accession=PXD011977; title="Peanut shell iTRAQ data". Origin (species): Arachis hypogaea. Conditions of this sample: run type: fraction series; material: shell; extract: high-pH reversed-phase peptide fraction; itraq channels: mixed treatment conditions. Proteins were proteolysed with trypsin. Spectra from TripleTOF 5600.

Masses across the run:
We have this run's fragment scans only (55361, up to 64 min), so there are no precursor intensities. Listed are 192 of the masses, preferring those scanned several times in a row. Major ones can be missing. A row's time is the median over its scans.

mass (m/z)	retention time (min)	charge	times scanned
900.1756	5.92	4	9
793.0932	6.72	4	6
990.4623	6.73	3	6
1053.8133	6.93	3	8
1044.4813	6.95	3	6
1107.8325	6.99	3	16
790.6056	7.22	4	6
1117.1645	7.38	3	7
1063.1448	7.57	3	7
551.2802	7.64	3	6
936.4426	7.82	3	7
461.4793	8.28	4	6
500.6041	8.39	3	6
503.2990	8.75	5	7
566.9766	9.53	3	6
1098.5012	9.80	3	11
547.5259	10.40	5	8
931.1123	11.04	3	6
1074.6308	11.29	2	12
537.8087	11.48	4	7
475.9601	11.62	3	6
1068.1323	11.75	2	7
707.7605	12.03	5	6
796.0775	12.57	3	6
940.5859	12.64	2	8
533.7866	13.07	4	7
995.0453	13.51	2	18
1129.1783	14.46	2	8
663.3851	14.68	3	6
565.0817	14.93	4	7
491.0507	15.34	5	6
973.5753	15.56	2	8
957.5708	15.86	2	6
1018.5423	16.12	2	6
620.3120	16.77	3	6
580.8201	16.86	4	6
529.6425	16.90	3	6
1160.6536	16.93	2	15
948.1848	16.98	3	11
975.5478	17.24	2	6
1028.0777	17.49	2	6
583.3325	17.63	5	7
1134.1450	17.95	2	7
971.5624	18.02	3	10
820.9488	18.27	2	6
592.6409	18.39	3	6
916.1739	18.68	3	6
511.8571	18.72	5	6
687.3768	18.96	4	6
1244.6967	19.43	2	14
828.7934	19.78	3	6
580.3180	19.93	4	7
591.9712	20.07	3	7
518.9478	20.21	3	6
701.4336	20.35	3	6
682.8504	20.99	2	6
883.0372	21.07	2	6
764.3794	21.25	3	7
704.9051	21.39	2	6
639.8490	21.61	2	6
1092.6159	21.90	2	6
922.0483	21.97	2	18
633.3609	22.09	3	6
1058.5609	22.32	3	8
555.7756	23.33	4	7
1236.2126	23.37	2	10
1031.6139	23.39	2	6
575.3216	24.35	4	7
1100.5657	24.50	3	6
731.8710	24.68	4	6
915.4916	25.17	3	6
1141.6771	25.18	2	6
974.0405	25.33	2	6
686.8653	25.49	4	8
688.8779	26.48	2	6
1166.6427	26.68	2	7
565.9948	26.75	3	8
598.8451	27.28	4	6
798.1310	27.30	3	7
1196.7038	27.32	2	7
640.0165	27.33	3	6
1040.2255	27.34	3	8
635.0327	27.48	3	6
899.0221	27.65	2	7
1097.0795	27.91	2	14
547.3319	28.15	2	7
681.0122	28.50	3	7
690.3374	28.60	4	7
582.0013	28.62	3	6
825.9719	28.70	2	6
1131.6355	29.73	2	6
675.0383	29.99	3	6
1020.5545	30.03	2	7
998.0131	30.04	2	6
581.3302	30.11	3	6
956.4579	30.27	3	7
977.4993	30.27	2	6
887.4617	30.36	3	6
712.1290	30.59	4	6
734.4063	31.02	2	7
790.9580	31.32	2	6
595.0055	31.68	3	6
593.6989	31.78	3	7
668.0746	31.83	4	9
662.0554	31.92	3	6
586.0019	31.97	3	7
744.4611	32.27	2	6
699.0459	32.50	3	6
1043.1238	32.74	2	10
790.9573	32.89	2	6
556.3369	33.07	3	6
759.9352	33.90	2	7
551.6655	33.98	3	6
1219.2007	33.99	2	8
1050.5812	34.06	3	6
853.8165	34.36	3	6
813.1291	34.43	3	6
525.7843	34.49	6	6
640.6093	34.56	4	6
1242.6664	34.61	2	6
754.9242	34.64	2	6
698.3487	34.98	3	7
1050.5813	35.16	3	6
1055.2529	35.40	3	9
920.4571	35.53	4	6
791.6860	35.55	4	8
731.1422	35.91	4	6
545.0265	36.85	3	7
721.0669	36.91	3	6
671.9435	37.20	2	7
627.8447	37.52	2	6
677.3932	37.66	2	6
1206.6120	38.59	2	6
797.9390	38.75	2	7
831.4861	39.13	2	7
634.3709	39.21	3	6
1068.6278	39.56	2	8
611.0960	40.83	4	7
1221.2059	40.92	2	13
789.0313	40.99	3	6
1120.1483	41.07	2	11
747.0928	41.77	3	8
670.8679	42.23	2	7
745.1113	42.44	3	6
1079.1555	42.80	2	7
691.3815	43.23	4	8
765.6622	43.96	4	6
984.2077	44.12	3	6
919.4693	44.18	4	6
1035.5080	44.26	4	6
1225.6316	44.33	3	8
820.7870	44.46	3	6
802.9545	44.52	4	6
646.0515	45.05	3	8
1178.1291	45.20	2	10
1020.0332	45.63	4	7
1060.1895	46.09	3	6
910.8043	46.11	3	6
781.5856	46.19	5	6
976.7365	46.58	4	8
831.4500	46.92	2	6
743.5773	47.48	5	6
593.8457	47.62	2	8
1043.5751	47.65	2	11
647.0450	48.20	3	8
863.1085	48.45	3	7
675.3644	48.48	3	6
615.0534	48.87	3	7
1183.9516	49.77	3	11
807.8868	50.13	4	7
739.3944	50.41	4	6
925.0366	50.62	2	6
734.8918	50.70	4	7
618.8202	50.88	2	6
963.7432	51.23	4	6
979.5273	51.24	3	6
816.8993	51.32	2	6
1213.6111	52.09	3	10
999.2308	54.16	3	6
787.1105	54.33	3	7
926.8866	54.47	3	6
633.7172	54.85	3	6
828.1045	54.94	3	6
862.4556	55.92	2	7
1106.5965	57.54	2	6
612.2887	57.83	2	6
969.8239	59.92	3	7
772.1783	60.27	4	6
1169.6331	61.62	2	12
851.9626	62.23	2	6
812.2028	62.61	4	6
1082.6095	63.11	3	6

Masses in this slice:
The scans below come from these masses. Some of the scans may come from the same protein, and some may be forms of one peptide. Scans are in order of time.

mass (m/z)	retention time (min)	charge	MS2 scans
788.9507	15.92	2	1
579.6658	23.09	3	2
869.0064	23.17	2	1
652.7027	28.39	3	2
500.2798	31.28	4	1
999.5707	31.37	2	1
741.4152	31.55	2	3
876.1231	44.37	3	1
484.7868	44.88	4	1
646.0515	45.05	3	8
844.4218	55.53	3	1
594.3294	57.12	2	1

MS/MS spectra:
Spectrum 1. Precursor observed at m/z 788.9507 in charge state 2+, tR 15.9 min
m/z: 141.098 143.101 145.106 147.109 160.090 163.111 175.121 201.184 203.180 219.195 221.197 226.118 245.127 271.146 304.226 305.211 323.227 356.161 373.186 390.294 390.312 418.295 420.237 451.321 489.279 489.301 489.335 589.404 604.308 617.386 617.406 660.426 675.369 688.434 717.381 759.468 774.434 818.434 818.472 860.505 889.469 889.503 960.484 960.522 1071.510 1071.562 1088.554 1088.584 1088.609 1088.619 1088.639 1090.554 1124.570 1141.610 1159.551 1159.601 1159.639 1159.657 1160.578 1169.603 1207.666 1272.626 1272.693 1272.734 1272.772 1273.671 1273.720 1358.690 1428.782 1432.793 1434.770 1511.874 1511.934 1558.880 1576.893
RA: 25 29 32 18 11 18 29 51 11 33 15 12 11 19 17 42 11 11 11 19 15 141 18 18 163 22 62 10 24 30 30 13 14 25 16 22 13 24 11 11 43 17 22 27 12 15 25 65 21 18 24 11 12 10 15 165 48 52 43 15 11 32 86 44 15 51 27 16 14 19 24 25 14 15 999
Annotated peaks:
175.12: y1
489.28: y4
604.31: y5
717.38: y6
818.43: y7
889.47: y8
960.52: y9
1088.58: y10
1159.60: y11
418.30: b1
489.34: b2
617.39: b3
688.43: b4
759.47: b5
860.51: b6
1088.62: b8
245.13: y2-NH3
373.19: y3-NH3
1071.56: y10-NH3
1141.61: y11-H2O
390.29: a1
589.40: a3
1576.89: p
305.21: whole tag
Match: [+304.2054]-IAQAATIDVQSR - 99%

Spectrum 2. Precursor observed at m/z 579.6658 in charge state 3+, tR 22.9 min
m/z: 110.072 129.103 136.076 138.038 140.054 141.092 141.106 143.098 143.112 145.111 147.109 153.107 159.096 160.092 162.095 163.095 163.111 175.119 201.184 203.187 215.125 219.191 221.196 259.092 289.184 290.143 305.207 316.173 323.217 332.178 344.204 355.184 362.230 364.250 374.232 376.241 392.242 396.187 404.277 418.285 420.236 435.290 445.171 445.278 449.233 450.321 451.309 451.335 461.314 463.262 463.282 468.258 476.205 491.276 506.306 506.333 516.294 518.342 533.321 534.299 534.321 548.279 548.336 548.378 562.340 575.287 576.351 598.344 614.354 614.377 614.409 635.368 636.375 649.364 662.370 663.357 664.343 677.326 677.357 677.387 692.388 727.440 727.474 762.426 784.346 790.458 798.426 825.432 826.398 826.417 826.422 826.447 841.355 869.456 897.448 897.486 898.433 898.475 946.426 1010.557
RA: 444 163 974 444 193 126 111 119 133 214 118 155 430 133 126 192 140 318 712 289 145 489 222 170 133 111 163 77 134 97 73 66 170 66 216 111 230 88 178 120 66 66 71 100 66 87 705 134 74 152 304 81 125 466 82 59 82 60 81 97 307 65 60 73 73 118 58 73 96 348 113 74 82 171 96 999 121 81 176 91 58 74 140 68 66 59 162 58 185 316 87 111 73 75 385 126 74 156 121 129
Annotated peaks:
614.38: y2
727.47: y3
392.24: b1
463.28: b2
534.32: b3
663.36: b4
826.42: b5
897.45: b6
1010.56: b7
445.28: b2-H2O
364.25: a1
435.29: a2
506.33: a3
635.37: a4
798.43: a5
136.08: Y immonium
Match: [+304.2054]-SAAEYAILYK[+304.2054] - 99%

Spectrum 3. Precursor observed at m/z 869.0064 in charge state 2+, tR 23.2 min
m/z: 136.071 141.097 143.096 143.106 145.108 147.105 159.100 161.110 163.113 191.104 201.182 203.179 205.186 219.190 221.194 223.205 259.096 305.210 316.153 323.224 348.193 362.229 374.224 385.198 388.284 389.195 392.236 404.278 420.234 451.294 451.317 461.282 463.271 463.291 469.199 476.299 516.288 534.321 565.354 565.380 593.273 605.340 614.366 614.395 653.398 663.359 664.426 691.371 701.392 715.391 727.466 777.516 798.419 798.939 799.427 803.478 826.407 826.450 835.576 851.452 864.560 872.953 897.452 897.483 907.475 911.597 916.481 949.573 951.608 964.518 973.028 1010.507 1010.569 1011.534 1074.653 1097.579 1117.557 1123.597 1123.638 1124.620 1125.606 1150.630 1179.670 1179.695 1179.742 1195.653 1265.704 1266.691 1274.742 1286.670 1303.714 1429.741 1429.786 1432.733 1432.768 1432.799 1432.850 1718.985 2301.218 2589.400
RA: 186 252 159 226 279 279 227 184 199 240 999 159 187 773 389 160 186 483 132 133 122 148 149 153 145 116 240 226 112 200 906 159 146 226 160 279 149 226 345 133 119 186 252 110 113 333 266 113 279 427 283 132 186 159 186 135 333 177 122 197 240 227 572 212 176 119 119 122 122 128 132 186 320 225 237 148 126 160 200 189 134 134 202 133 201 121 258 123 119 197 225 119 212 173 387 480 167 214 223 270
Same neutral mass as scan 2, in a different charge state and at about the same time. The peaks in common include scan 2's b2, b3, b4, b6 and y3.
Annotated peaks:
451.32: y1
727.47: y3
911.60: y5
1074.65: y6
1274.74: y8
463.29: b2
534.32: b3
663.36: b4
897.45: b6
1123.64: b8
1286.67: b9
Match: [+304.2054]-SAAEYAILYK[+304.2054] - 99%

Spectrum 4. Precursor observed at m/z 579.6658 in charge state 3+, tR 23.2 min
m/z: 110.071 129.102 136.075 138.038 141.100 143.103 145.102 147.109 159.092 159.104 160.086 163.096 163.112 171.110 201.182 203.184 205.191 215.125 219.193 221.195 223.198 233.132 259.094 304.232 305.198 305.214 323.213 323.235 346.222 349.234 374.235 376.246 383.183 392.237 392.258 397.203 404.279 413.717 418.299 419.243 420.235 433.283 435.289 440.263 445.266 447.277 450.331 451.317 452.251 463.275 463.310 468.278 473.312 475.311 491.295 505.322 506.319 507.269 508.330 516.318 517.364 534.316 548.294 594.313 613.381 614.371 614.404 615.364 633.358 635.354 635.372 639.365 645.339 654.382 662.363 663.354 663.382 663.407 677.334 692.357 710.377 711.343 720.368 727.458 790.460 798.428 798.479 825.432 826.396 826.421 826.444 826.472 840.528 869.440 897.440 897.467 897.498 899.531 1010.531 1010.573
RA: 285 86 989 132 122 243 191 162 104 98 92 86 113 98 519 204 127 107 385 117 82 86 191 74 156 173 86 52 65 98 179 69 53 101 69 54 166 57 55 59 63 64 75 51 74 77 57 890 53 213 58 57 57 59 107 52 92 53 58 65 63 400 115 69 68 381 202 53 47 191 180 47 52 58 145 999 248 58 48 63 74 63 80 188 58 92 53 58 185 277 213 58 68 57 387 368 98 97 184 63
The same precursor as scan 2 and at about the same time. The peaks in common include scan 2's b1, b2, b3, b4, b5, b6, y2 and y3.
Annotated peaks:
451.32: y1
614.37: y2
727.46: y3
840.53: y4
392.24: b1
463.28: b2
534.32: b3
663.35: b4
826.42: b5
897.47: b6
1010.53: b7
445.27: b2-H2O
516.32: b3-H2O
645.34: b4-H2O
435.29: a2
506.32: a3
136.08: Y immonium
Match: [+304.2054]-SAAEYAILYK[+304.2054] - 99%

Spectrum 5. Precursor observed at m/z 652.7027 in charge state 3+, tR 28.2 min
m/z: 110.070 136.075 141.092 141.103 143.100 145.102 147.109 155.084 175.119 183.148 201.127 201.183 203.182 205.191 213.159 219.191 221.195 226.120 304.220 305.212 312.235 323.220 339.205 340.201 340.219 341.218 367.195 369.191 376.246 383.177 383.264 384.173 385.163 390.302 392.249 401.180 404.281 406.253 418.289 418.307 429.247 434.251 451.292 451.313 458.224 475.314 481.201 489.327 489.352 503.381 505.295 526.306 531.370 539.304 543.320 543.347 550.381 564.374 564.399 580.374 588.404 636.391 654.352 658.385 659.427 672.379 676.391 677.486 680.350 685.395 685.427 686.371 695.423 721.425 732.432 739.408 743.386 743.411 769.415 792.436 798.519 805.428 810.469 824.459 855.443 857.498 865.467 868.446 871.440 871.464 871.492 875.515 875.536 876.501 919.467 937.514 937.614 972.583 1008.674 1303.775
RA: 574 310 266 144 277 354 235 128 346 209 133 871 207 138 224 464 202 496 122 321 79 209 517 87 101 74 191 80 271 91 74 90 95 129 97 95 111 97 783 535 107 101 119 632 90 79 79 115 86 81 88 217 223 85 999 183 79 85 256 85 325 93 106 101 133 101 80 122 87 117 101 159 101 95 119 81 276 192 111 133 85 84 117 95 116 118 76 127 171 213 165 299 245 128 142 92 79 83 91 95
Annotated peaks:
175.12: y1
543.32: y5
672.38: y6
743.41: y7
871.46: y8
418.29: b1
588.40: b3
659.43: b4
875.52: b6
972.58: b7
429.25: y4-NH3
526.31: y5-NH3
654.35: y6-H2O
857.50: b6-H2O
390.30: a1
503.38: a2
339.21: internal-PLQ
305.21: whole tag
Match: [+304.2054]-LIGATDPLQAEPGTIR - 99%

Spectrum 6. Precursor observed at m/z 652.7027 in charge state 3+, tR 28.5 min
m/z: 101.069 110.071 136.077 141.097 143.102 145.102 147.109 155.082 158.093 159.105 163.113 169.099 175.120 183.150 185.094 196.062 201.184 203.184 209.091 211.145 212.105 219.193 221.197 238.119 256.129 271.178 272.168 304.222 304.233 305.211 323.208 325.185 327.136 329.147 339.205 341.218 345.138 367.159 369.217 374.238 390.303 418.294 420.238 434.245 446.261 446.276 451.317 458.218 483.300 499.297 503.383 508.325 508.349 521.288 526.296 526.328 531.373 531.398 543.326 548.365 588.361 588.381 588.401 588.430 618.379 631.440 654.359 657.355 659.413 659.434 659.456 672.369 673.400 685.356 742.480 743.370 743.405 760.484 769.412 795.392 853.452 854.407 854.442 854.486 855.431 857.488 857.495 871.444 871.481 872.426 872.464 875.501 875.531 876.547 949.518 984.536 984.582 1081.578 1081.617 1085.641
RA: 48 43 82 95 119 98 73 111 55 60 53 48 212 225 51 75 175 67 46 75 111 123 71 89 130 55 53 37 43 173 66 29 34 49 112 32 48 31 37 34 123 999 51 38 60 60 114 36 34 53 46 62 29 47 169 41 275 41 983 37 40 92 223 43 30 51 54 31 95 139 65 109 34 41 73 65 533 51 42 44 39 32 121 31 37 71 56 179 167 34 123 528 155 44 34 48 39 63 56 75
Same precursor as scan 5 and at about the same time. Recurring here: scan 5's b1, b3, b4, b6, y1, y5, y6 and y7.
Annotated peaks:
175.12: y1
446.28: y4
543.33: y5
272.17: y5++
672.37: y6
743.41: y7
984.54: y9
1081.62: y10
418.29: b1
531.37: b2
588.40: b3
659.43: b4
760.48: b5
875.50: b6
1085.64: b8
158.09: y1-NH3
271.18: y2-NH3
526.30: y5-NH3
654.36: y6-H2O
853.45: y8-H2O
854.44: y8-NH3
742.48: b5-H2O
857.50: b6-H2O
390.30: a1
503.38: a2
631.44: a4
155.08: internal-PG
183.15: internal-PL-CO
211.15: internal-PL
238.12: internal-PGT-H2O
256.13: internal-PGT
329.15: internal-QAE
345.14: internal-GATD
101.07: Q immonium
305.21: whole tag
Match: [+304.2054]-LIGATDPLQAEPGTIR - 99%

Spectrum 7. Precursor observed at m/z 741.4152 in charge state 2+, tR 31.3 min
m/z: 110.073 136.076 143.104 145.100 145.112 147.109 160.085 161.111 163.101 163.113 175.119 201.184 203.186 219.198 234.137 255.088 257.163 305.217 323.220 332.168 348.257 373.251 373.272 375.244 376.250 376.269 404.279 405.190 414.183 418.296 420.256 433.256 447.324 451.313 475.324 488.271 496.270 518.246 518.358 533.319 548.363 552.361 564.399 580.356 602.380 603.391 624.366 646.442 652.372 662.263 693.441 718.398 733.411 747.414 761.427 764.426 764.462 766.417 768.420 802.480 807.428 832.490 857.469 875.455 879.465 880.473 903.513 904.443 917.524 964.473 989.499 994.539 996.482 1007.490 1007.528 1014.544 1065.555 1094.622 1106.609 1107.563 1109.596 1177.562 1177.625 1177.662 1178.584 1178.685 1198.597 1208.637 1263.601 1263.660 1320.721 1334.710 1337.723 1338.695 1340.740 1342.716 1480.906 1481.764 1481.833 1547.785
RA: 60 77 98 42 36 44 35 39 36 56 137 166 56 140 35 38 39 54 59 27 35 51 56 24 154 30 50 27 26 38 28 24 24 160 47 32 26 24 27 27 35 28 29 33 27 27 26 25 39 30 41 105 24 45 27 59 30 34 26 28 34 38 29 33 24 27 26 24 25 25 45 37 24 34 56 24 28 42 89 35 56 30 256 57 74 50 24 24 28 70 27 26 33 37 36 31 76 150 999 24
Annotated peaks:
175.12: y1
373.25: y3
764.43: y6
879.47: y7
1007.53: y8
376.25: b1
475.32: b2
718.40: b4
994.54: b6
1109.60: b7
1208.64: b8
257.16: y2-NH3
747.41: y6-NH3
989.50: y8-H2O
348.26: a1
447.32: a2
1481.83: p
136.08: Y immonium
880.47: y7 iso1
Match: [+304.2054]-AVQDLYDVVR - 99%

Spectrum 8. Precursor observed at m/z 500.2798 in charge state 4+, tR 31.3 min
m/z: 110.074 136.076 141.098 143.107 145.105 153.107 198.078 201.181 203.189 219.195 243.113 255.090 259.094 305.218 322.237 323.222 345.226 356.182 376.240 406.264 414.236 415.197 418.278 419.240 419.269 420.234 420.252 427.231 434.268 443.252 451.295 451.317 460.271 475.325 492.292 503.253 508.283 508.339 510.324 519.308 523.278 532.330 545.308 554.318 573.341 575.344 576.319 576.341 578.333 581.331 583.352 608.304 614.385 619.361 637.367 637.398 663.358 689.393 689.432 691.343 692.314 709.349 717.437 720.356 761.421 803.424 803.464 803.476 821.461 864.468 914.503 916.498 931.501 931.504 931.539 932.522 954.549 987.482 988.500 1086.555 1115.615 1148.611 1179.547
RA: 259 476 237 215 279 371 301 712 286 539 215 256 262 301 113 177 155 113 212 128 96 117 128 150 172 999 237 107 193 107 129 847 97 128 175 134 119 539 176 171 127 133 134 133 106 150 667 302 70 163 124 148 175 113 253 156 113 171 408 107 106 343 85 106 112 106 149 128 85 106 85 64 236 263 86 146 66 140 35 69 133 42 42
Annotated peaks:
451.32: y1
508.34: y2
637.37: y3
954.55: y6
420.23: b1
519.31: b2
576.32: b3
803.46: b5
931.50: b6
1115.62: b8
619.36: y3-H2O
914.50: b6-NH3
Match: [+304.2054]-DVGLNQIAVFEGK[+304.2054] - 99%

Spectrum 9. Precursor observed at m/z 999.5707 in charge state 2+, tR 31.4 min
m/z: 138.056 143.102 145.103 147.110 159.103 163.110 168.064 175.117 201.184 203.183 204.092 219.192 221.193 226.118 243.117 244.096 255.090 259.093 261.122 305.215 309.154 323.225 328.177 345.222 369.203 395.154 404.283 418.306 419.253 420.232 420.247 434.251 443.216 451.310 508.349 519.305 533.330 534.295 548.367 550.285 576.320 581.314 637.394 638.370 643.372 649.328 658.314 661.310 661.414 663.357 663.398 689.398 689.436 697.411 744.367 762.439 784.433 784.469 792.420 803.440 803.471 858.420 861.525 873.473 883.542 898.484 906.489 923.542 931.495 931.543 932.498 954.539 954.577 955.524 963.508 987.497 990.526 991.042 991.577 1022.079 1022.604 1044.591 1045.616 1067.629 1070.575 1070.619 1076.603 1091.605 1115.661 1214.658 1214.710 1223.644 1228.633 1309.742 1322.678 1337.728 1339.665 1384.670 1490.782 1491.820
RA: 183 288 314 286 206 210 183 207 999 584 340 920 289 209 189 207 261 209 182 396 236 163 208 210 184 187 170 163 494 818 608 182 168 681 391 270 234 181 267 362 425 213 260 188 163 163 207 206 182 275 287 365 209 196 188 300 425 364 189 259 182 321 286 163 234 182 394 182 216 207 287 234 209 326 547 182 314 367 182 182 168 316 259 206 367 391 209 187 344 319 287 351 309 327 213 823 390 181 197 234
Same neutral mass as scan 8, at another charge and at about the same time. Shared peaks include that scan's b2, b3, b5, y1, y2 and y6.
Annotated peaks:
451.31: y1
508.35: y2
637.39: y3
954.54: y6
1067.63: y7
1309.74: y9
420.25: b1
519.31: b2
576.32: b3
803.47: b5
1044.59: b7
1214.71: b9
305.22: whole tag
Match: [+304.2054]-DVGLNQIAVFEGK[+304.2054] - 90%

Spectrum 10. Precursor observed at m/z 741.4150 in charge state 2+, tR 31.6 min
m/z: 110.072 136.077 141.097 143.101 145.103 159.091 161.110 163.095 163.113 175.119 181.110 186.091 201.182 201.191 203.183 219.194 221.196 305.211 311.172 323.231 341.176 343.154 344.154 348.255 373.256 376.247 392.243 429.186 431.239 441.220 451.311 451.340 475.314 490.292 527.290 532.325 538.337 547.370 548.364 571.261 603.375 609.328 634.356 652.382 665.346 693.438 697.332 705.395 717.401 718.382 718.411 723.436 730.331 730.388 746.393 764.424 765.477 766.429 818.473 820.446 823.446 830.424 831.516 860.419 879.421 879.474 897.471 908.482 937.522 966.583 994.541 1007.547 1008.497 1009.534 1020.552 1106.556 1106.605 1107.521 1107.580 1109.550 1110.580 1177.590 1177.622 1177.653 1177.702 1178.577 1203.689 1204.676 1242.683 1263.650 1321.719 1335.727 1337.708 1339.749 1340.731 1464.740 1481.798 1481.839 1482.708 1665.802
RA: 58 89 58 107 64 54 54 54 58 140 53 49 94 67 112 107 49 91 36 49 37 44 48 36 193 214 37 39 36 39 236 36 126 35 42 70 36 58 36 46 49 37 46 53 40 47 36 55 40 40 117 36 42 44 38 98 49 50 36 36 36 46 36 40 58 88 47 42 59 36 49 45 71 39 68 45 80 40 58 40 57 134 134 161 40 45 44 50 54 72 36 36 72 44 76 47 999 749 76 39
The same precursor as scan 7 and at about the same time. The peaks in common include that scan's b1, b2, b4, b6, y1, y3, y6 and y7.
Annotated peaks:
175.12: y1
373.26: y3
764.42: y6
879.47: y7
1106.61: y9
376.25: b1
475.31: b2
603.38: b3
718.41: b4
994.54: b6
348.26: a1
136.08: Y immonium
305.21: whole tag
Match: [+304.2054]-AVQDLYDVVR - 99%

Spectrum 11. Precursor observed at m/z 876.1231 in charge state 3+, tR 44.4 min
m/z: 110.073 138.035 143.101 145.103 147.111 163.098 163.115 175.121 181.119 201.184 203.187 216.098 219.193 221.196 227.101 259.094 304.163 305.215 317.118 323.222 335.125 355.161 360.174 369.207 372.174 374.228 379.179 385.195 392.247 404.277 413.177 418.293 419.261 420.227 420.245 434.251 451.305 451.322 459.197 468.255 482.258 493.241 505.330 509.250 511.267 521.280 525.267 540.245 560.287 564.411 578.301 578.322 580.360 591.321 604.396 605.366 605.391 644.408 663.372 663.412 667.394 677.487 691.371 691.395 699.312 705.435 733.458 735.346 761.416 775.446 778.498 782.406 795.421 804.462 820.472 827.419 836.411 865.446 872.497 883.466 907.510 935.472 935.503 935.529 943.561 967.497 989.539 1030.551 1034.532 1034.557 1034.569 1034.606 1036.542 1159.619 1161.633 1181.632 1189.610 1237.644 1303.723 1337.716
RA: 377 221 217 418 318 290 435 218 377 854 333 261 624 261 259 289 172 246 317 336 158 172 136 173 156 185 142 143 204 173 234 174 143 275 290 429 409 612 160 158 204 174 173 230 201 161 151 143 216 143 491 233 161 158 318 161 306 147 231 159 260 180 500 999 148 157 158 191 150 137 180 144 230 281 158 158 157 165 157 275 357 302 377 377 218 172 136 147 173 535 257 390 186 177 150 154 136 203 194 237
Annotated peaks:
451.32: y1
580.36: y2
667.39: y3
782.41: y4
883.47: y5
1030.55: y6
434.25: b1
521.28: b2
578.30: b3
691.40: b4
935.50: b6
1034.57: b7
1181.63: b8
865.45: y5-H2O
560.29: b3-H2O
907.51: a6
Match: [+304.2054]-ESGLPFVFASGAEFTDSEK[+304.2054] - 99%

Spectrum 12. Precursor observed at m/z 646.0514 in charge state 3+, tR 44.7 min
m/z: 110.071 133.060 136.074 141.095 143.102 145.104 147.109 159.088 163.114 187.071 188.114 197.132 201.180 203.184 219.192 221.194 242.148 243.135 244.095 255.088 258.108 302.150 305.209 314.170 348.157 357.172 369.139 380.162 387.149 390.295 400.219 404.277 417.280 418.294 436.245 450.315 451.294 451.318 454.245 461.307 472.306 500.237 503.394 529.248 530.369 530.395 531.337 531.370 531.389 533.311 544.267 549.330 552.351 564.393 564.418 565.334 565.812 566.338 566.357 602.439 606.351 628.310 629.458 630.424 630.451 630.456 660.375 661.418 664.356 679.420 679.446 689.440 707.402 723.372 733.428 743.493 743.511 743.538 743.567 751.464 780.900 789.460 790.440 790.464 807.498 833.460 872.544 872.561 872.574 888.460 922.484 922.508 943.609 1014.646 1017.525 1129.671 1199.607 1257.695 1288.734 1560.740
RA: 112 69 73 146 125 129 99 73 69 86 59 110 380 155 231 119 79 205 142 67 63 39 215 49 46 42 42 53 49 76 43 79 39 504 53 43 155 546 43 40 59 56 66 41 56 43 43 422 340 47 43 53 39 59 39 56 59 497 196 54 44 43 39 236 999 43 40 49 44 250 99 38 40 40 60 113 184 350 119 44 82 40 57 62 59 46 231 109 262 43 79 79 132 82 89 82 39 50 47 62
Annotated peaks:
451.32: y1
566.34: y2
679.42: y3
807.50: y4
922.51: y5
436.25: y9+++
418.29: b1
531.39: b2
630.45: b3
743.54: b4
872.57: b5
943.61: b6
1014.65: b7
1129.67: b8
661.42: y3-H2O
790.46: y4-NH3
390.30: a1
503.39: a2
258.11: internal-AAD
314.17: internal-LEA
387.15: internal-EAAD
305.21: whole tag
Match: [+304.2054]-LLVLEAADQLDK[+304.2054] - 99%

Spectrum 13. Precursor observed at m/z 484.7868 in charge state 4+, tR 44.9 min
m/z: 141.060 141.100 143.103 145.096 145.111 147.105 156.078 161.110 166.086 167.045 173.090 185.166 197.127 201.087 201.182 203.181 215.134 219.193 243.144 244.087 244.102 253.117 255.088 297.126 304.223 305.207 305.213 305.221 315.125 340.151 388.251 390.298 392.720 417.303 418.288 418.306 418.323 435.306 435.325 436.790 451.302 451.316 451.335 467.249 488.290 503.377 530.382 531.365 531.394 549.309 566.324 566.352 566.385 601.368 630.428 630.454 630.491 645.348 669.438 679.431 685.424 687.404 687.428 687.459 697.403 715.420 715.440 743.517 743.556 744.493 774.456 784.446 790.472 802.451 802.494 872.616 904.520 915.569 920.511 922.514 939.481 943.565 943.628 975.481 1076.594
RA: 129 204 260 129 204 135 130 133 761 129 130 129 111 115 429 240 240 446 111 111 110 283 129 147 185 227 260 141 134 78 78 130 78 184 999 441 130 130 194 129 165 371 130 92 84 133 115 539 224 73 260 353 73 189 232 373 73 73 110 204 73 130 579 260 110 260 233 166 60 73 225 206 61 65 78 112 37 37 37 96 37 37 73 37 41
The same neutral mass as scan 12, in a different charge state and at about the same time. Recurring here: scan 12's b3, b6, y1, y2, y3 and y5.
Annotated peaks:
451.32: y1
566.35: y2
679.43: y3
922.51: y5
630.45: b3
943.63: b6
549.31: y2-NH3
790.47: y4-NH3
904.52: y5-H2O
645.35: y9-NH3++
390.30: a1
503.38: a2
305.21: whole tag
Match: [+304.2054]-LLVLEAADQLDK[+304.2054] - 90%

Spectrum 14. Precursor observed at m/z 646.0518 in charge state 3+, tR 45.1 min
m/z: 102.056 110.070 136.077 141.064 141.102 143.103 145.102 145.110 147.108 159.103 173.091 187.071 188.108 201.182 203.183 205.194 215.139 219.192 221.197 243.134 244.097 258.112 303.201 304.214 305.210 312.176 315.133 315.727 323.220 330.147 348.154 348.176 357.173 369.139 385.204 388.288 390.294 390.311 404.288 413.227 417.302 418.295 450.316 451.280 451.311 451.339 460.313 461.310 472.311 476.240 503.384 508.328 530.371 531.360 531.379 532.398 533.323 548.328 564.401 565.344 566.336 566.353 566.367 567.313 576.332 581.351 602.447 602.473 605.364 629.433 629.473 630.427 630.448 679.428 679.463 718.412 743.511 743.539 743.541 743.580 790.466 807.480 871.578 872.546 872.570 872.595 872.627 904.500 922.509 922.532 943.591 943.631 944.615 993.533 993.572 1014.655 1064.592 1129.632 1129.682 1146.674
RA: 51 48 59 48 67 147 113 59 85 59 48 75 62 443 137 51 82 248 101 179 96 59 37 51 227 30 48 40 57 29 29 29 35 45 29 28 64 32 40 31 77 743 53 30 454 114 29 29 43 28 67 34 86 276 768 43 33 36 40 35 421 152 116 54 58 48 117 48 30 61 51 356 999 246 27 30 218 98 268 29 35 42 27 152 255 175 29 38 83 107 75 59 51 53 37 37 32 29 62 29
Same precursor as scan 12 and at about the same time. The peaks in common include scan 12's b5, b6, b7, b8, y1, y3, y4 and y5.
Annotated peaks:
451.31: y1
566.35: y2
679.43: y3
807.48: y4
922.51: y5
993.53: y6
1064.59: y7
418.30: b1
531.38: b2
630.45: b3
743.54: b4
872.57: b5
943.63: b6
1014.66: b7
1129.68: b8
548.33: y2-H2O
790.47: y4-NH3
904.50: y5-H2O
503.38: a2
602.45: a3
357.17: internal-DQL
102.06: E immonium
305.21: whole tag
Match: [+304.2054]-LLVLEAADQLDK[+304.2054] - 99%

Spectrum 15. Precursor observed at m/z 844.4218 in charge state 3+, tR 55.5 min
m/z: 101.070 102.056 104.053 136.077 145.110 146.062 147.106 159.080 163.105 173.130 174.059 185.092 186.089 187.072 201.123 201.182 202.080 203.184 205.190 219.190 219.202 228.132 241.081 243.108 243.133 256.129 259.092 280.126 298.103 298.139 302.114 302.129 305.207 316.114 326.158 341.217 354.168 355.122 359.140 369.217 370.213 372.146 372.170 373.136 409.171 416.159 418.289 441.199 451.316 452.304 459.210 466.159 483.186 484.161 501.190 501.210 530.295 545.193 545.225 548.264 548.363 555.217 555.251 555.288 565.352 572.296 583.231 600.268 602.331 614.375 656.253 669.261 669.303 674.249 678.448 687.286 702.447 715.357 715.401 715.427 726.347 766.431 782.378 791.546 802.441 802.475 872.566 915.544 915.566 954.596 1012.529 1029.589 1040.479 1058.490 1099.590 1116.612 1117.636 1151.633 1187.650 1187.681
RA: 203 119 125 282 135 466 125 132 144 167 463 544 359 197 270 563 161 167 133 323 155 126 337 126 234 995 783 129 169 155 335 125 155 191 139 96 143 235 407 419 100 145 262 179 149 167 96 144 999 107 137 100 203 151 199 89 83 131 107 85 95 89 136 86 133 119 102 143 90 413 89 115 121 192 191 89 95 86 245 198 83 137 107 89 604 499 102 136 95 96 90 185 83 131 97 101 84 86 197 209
Annotated peaks:
451.32: y1
614.38: y2
715.43: y3
802.48: y4
915.54: y5
1029.59: y6
1116.61: y7
1187.65: y8
715.40: y10++
174.06: b1
302.11: b2
359.14: b3
416.16: b4
545.19: b5
674.25: b6
1099.59: y7-NH3
146.06: a1
243.11: internal-QGG
298.10: internal-GEE-H2O
316.11: internal-GEE
373.14: internal-GGEE
459.21: internal-SIEE
101.07: Q immonium
102.06: E immonium
104.05: M immonium
136.08: Y immonium
Match: [+42.0106]-MQGGEEVSIEELASNLSTYK[+304.2054] - 99%

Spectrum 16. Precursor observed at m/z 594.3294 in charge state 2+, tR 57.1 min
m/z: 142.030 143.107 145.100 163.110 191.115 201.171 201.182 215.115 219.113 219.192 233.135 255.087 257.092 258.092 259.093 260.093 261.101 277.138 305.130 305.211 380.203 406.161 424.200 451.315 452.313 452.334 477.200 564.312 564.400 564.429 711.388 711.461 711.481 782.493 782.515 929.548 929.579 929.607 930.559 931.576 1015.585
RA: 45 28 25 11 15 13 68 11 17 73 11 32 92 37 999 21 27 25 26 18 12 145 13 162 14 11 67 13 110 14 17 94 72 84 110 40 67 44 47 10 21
Annotated peaks:
451.32: y1
564.40: y2
711.46: y3
477.20: b4
305.21: whole tag
Match: [+42.0106]-M[+15.9949]SSLFLK[+304.2054] - 35%

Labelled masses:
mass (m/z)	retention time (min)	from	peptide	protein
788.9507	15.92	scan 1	[+304.2054]-IAQAATIDVQSR	Survival of motor neuron-related-splicing factor 30 (A0A445AYI5)
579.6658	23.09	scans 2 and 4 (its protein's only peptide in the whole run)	[+304.2054]-SAAEYAILYK[+304.2054]	1-(5-phosphoribosyl)-5-[(5-phosphoribosylamino)methylideneamino] imidazole-4-carboxamide isomerase HISN3, chloroplastic (A0A445EIG0) (rests on one peptide)
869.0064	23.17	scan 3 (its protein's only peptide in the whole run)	[+304.2054]-SAAEYAILYK[+304.2054]	1-(5-phosphoribosyl)-5-[(5-phosphoribosylamino)methylideneamino] imidazole-4-carboxamide isomerase HISN3, chloroplastic (A0A445EIG0) (rests on one peptide)
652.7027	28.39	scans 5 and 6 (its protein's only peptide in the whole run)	[+304.2054]-LIGATDPLQAEPGTIR	Nucleoside diphosphate kinase (A0A0A6ZDS5) (rests on one peptide)
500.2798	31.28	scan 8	[+304.2054]-DVGLNQIAVFEGK[+304.2054]	1,3-beta-glucan synthase (A0A445BDN6)
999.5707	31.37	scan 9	[+304.2054]-DVGLNQIAVFEGK[+304.2054]	1,3-beta-glucan synthase (A0A445BDN6)
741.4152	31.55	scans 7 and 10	[+304.2054]-AVQDLYDVVR	1,3-beta-glucan synthase (A0A445BDN6)
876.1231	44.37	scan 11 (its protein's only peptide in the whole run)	[+304.2054]-ESGLPFVFASGAEFTDSEK[+304.2054]	AAA+ ATPase domain-containing protein (A0A445CGP0) (rests on one peptide)
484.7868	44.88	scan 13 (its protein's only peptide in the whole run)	[+304.2054]-LLVLEAADQLDK[+304.2054]	Acyl-CoA dehydrogenase IBR3 (A0A444WQ05) (rests on one peptide)
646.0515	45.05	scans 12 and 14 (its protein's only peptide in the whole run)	[+304.2054]-LLVLEAADQLDK[+304.2054]	Acyl-CoA dehydrogenase IBR3 (A0A444WQ05) (rests on one peptide)
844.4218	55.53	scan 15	[+42.0106]-MQGGEEVSIEELASNLSTYK[+304.2054]	Survival of motor neuron-related-splicing factor 30 (A0A445AYI5)
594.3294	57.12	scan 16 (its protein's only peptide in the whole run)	[+42.0106]-M[+15.9949]SSLFLK[+304.2054] (only a guess)	UDP N-acetylglucosamine O-acyltransferase C-terminal domain-containing protein (A0A445D364), if the peptide is right (rests on one peptide)

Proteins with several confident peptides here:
- Scans 1 and 15: 2 peptides of Survival of motor neuron-related-splicing factor 30 (Ahy_B01g056279, A0A445AYI5). These scans cover residues 1-20 and 215-226 of its 338 residues.
- Scans 7, 8, 9 and 10: 2 peptides of 1,3-beta-glucan synthase (Ahy_A09g041747, A0A445BDN6). These scans cover residues 1046-1055 and 1518-1530 of its 1991 residues.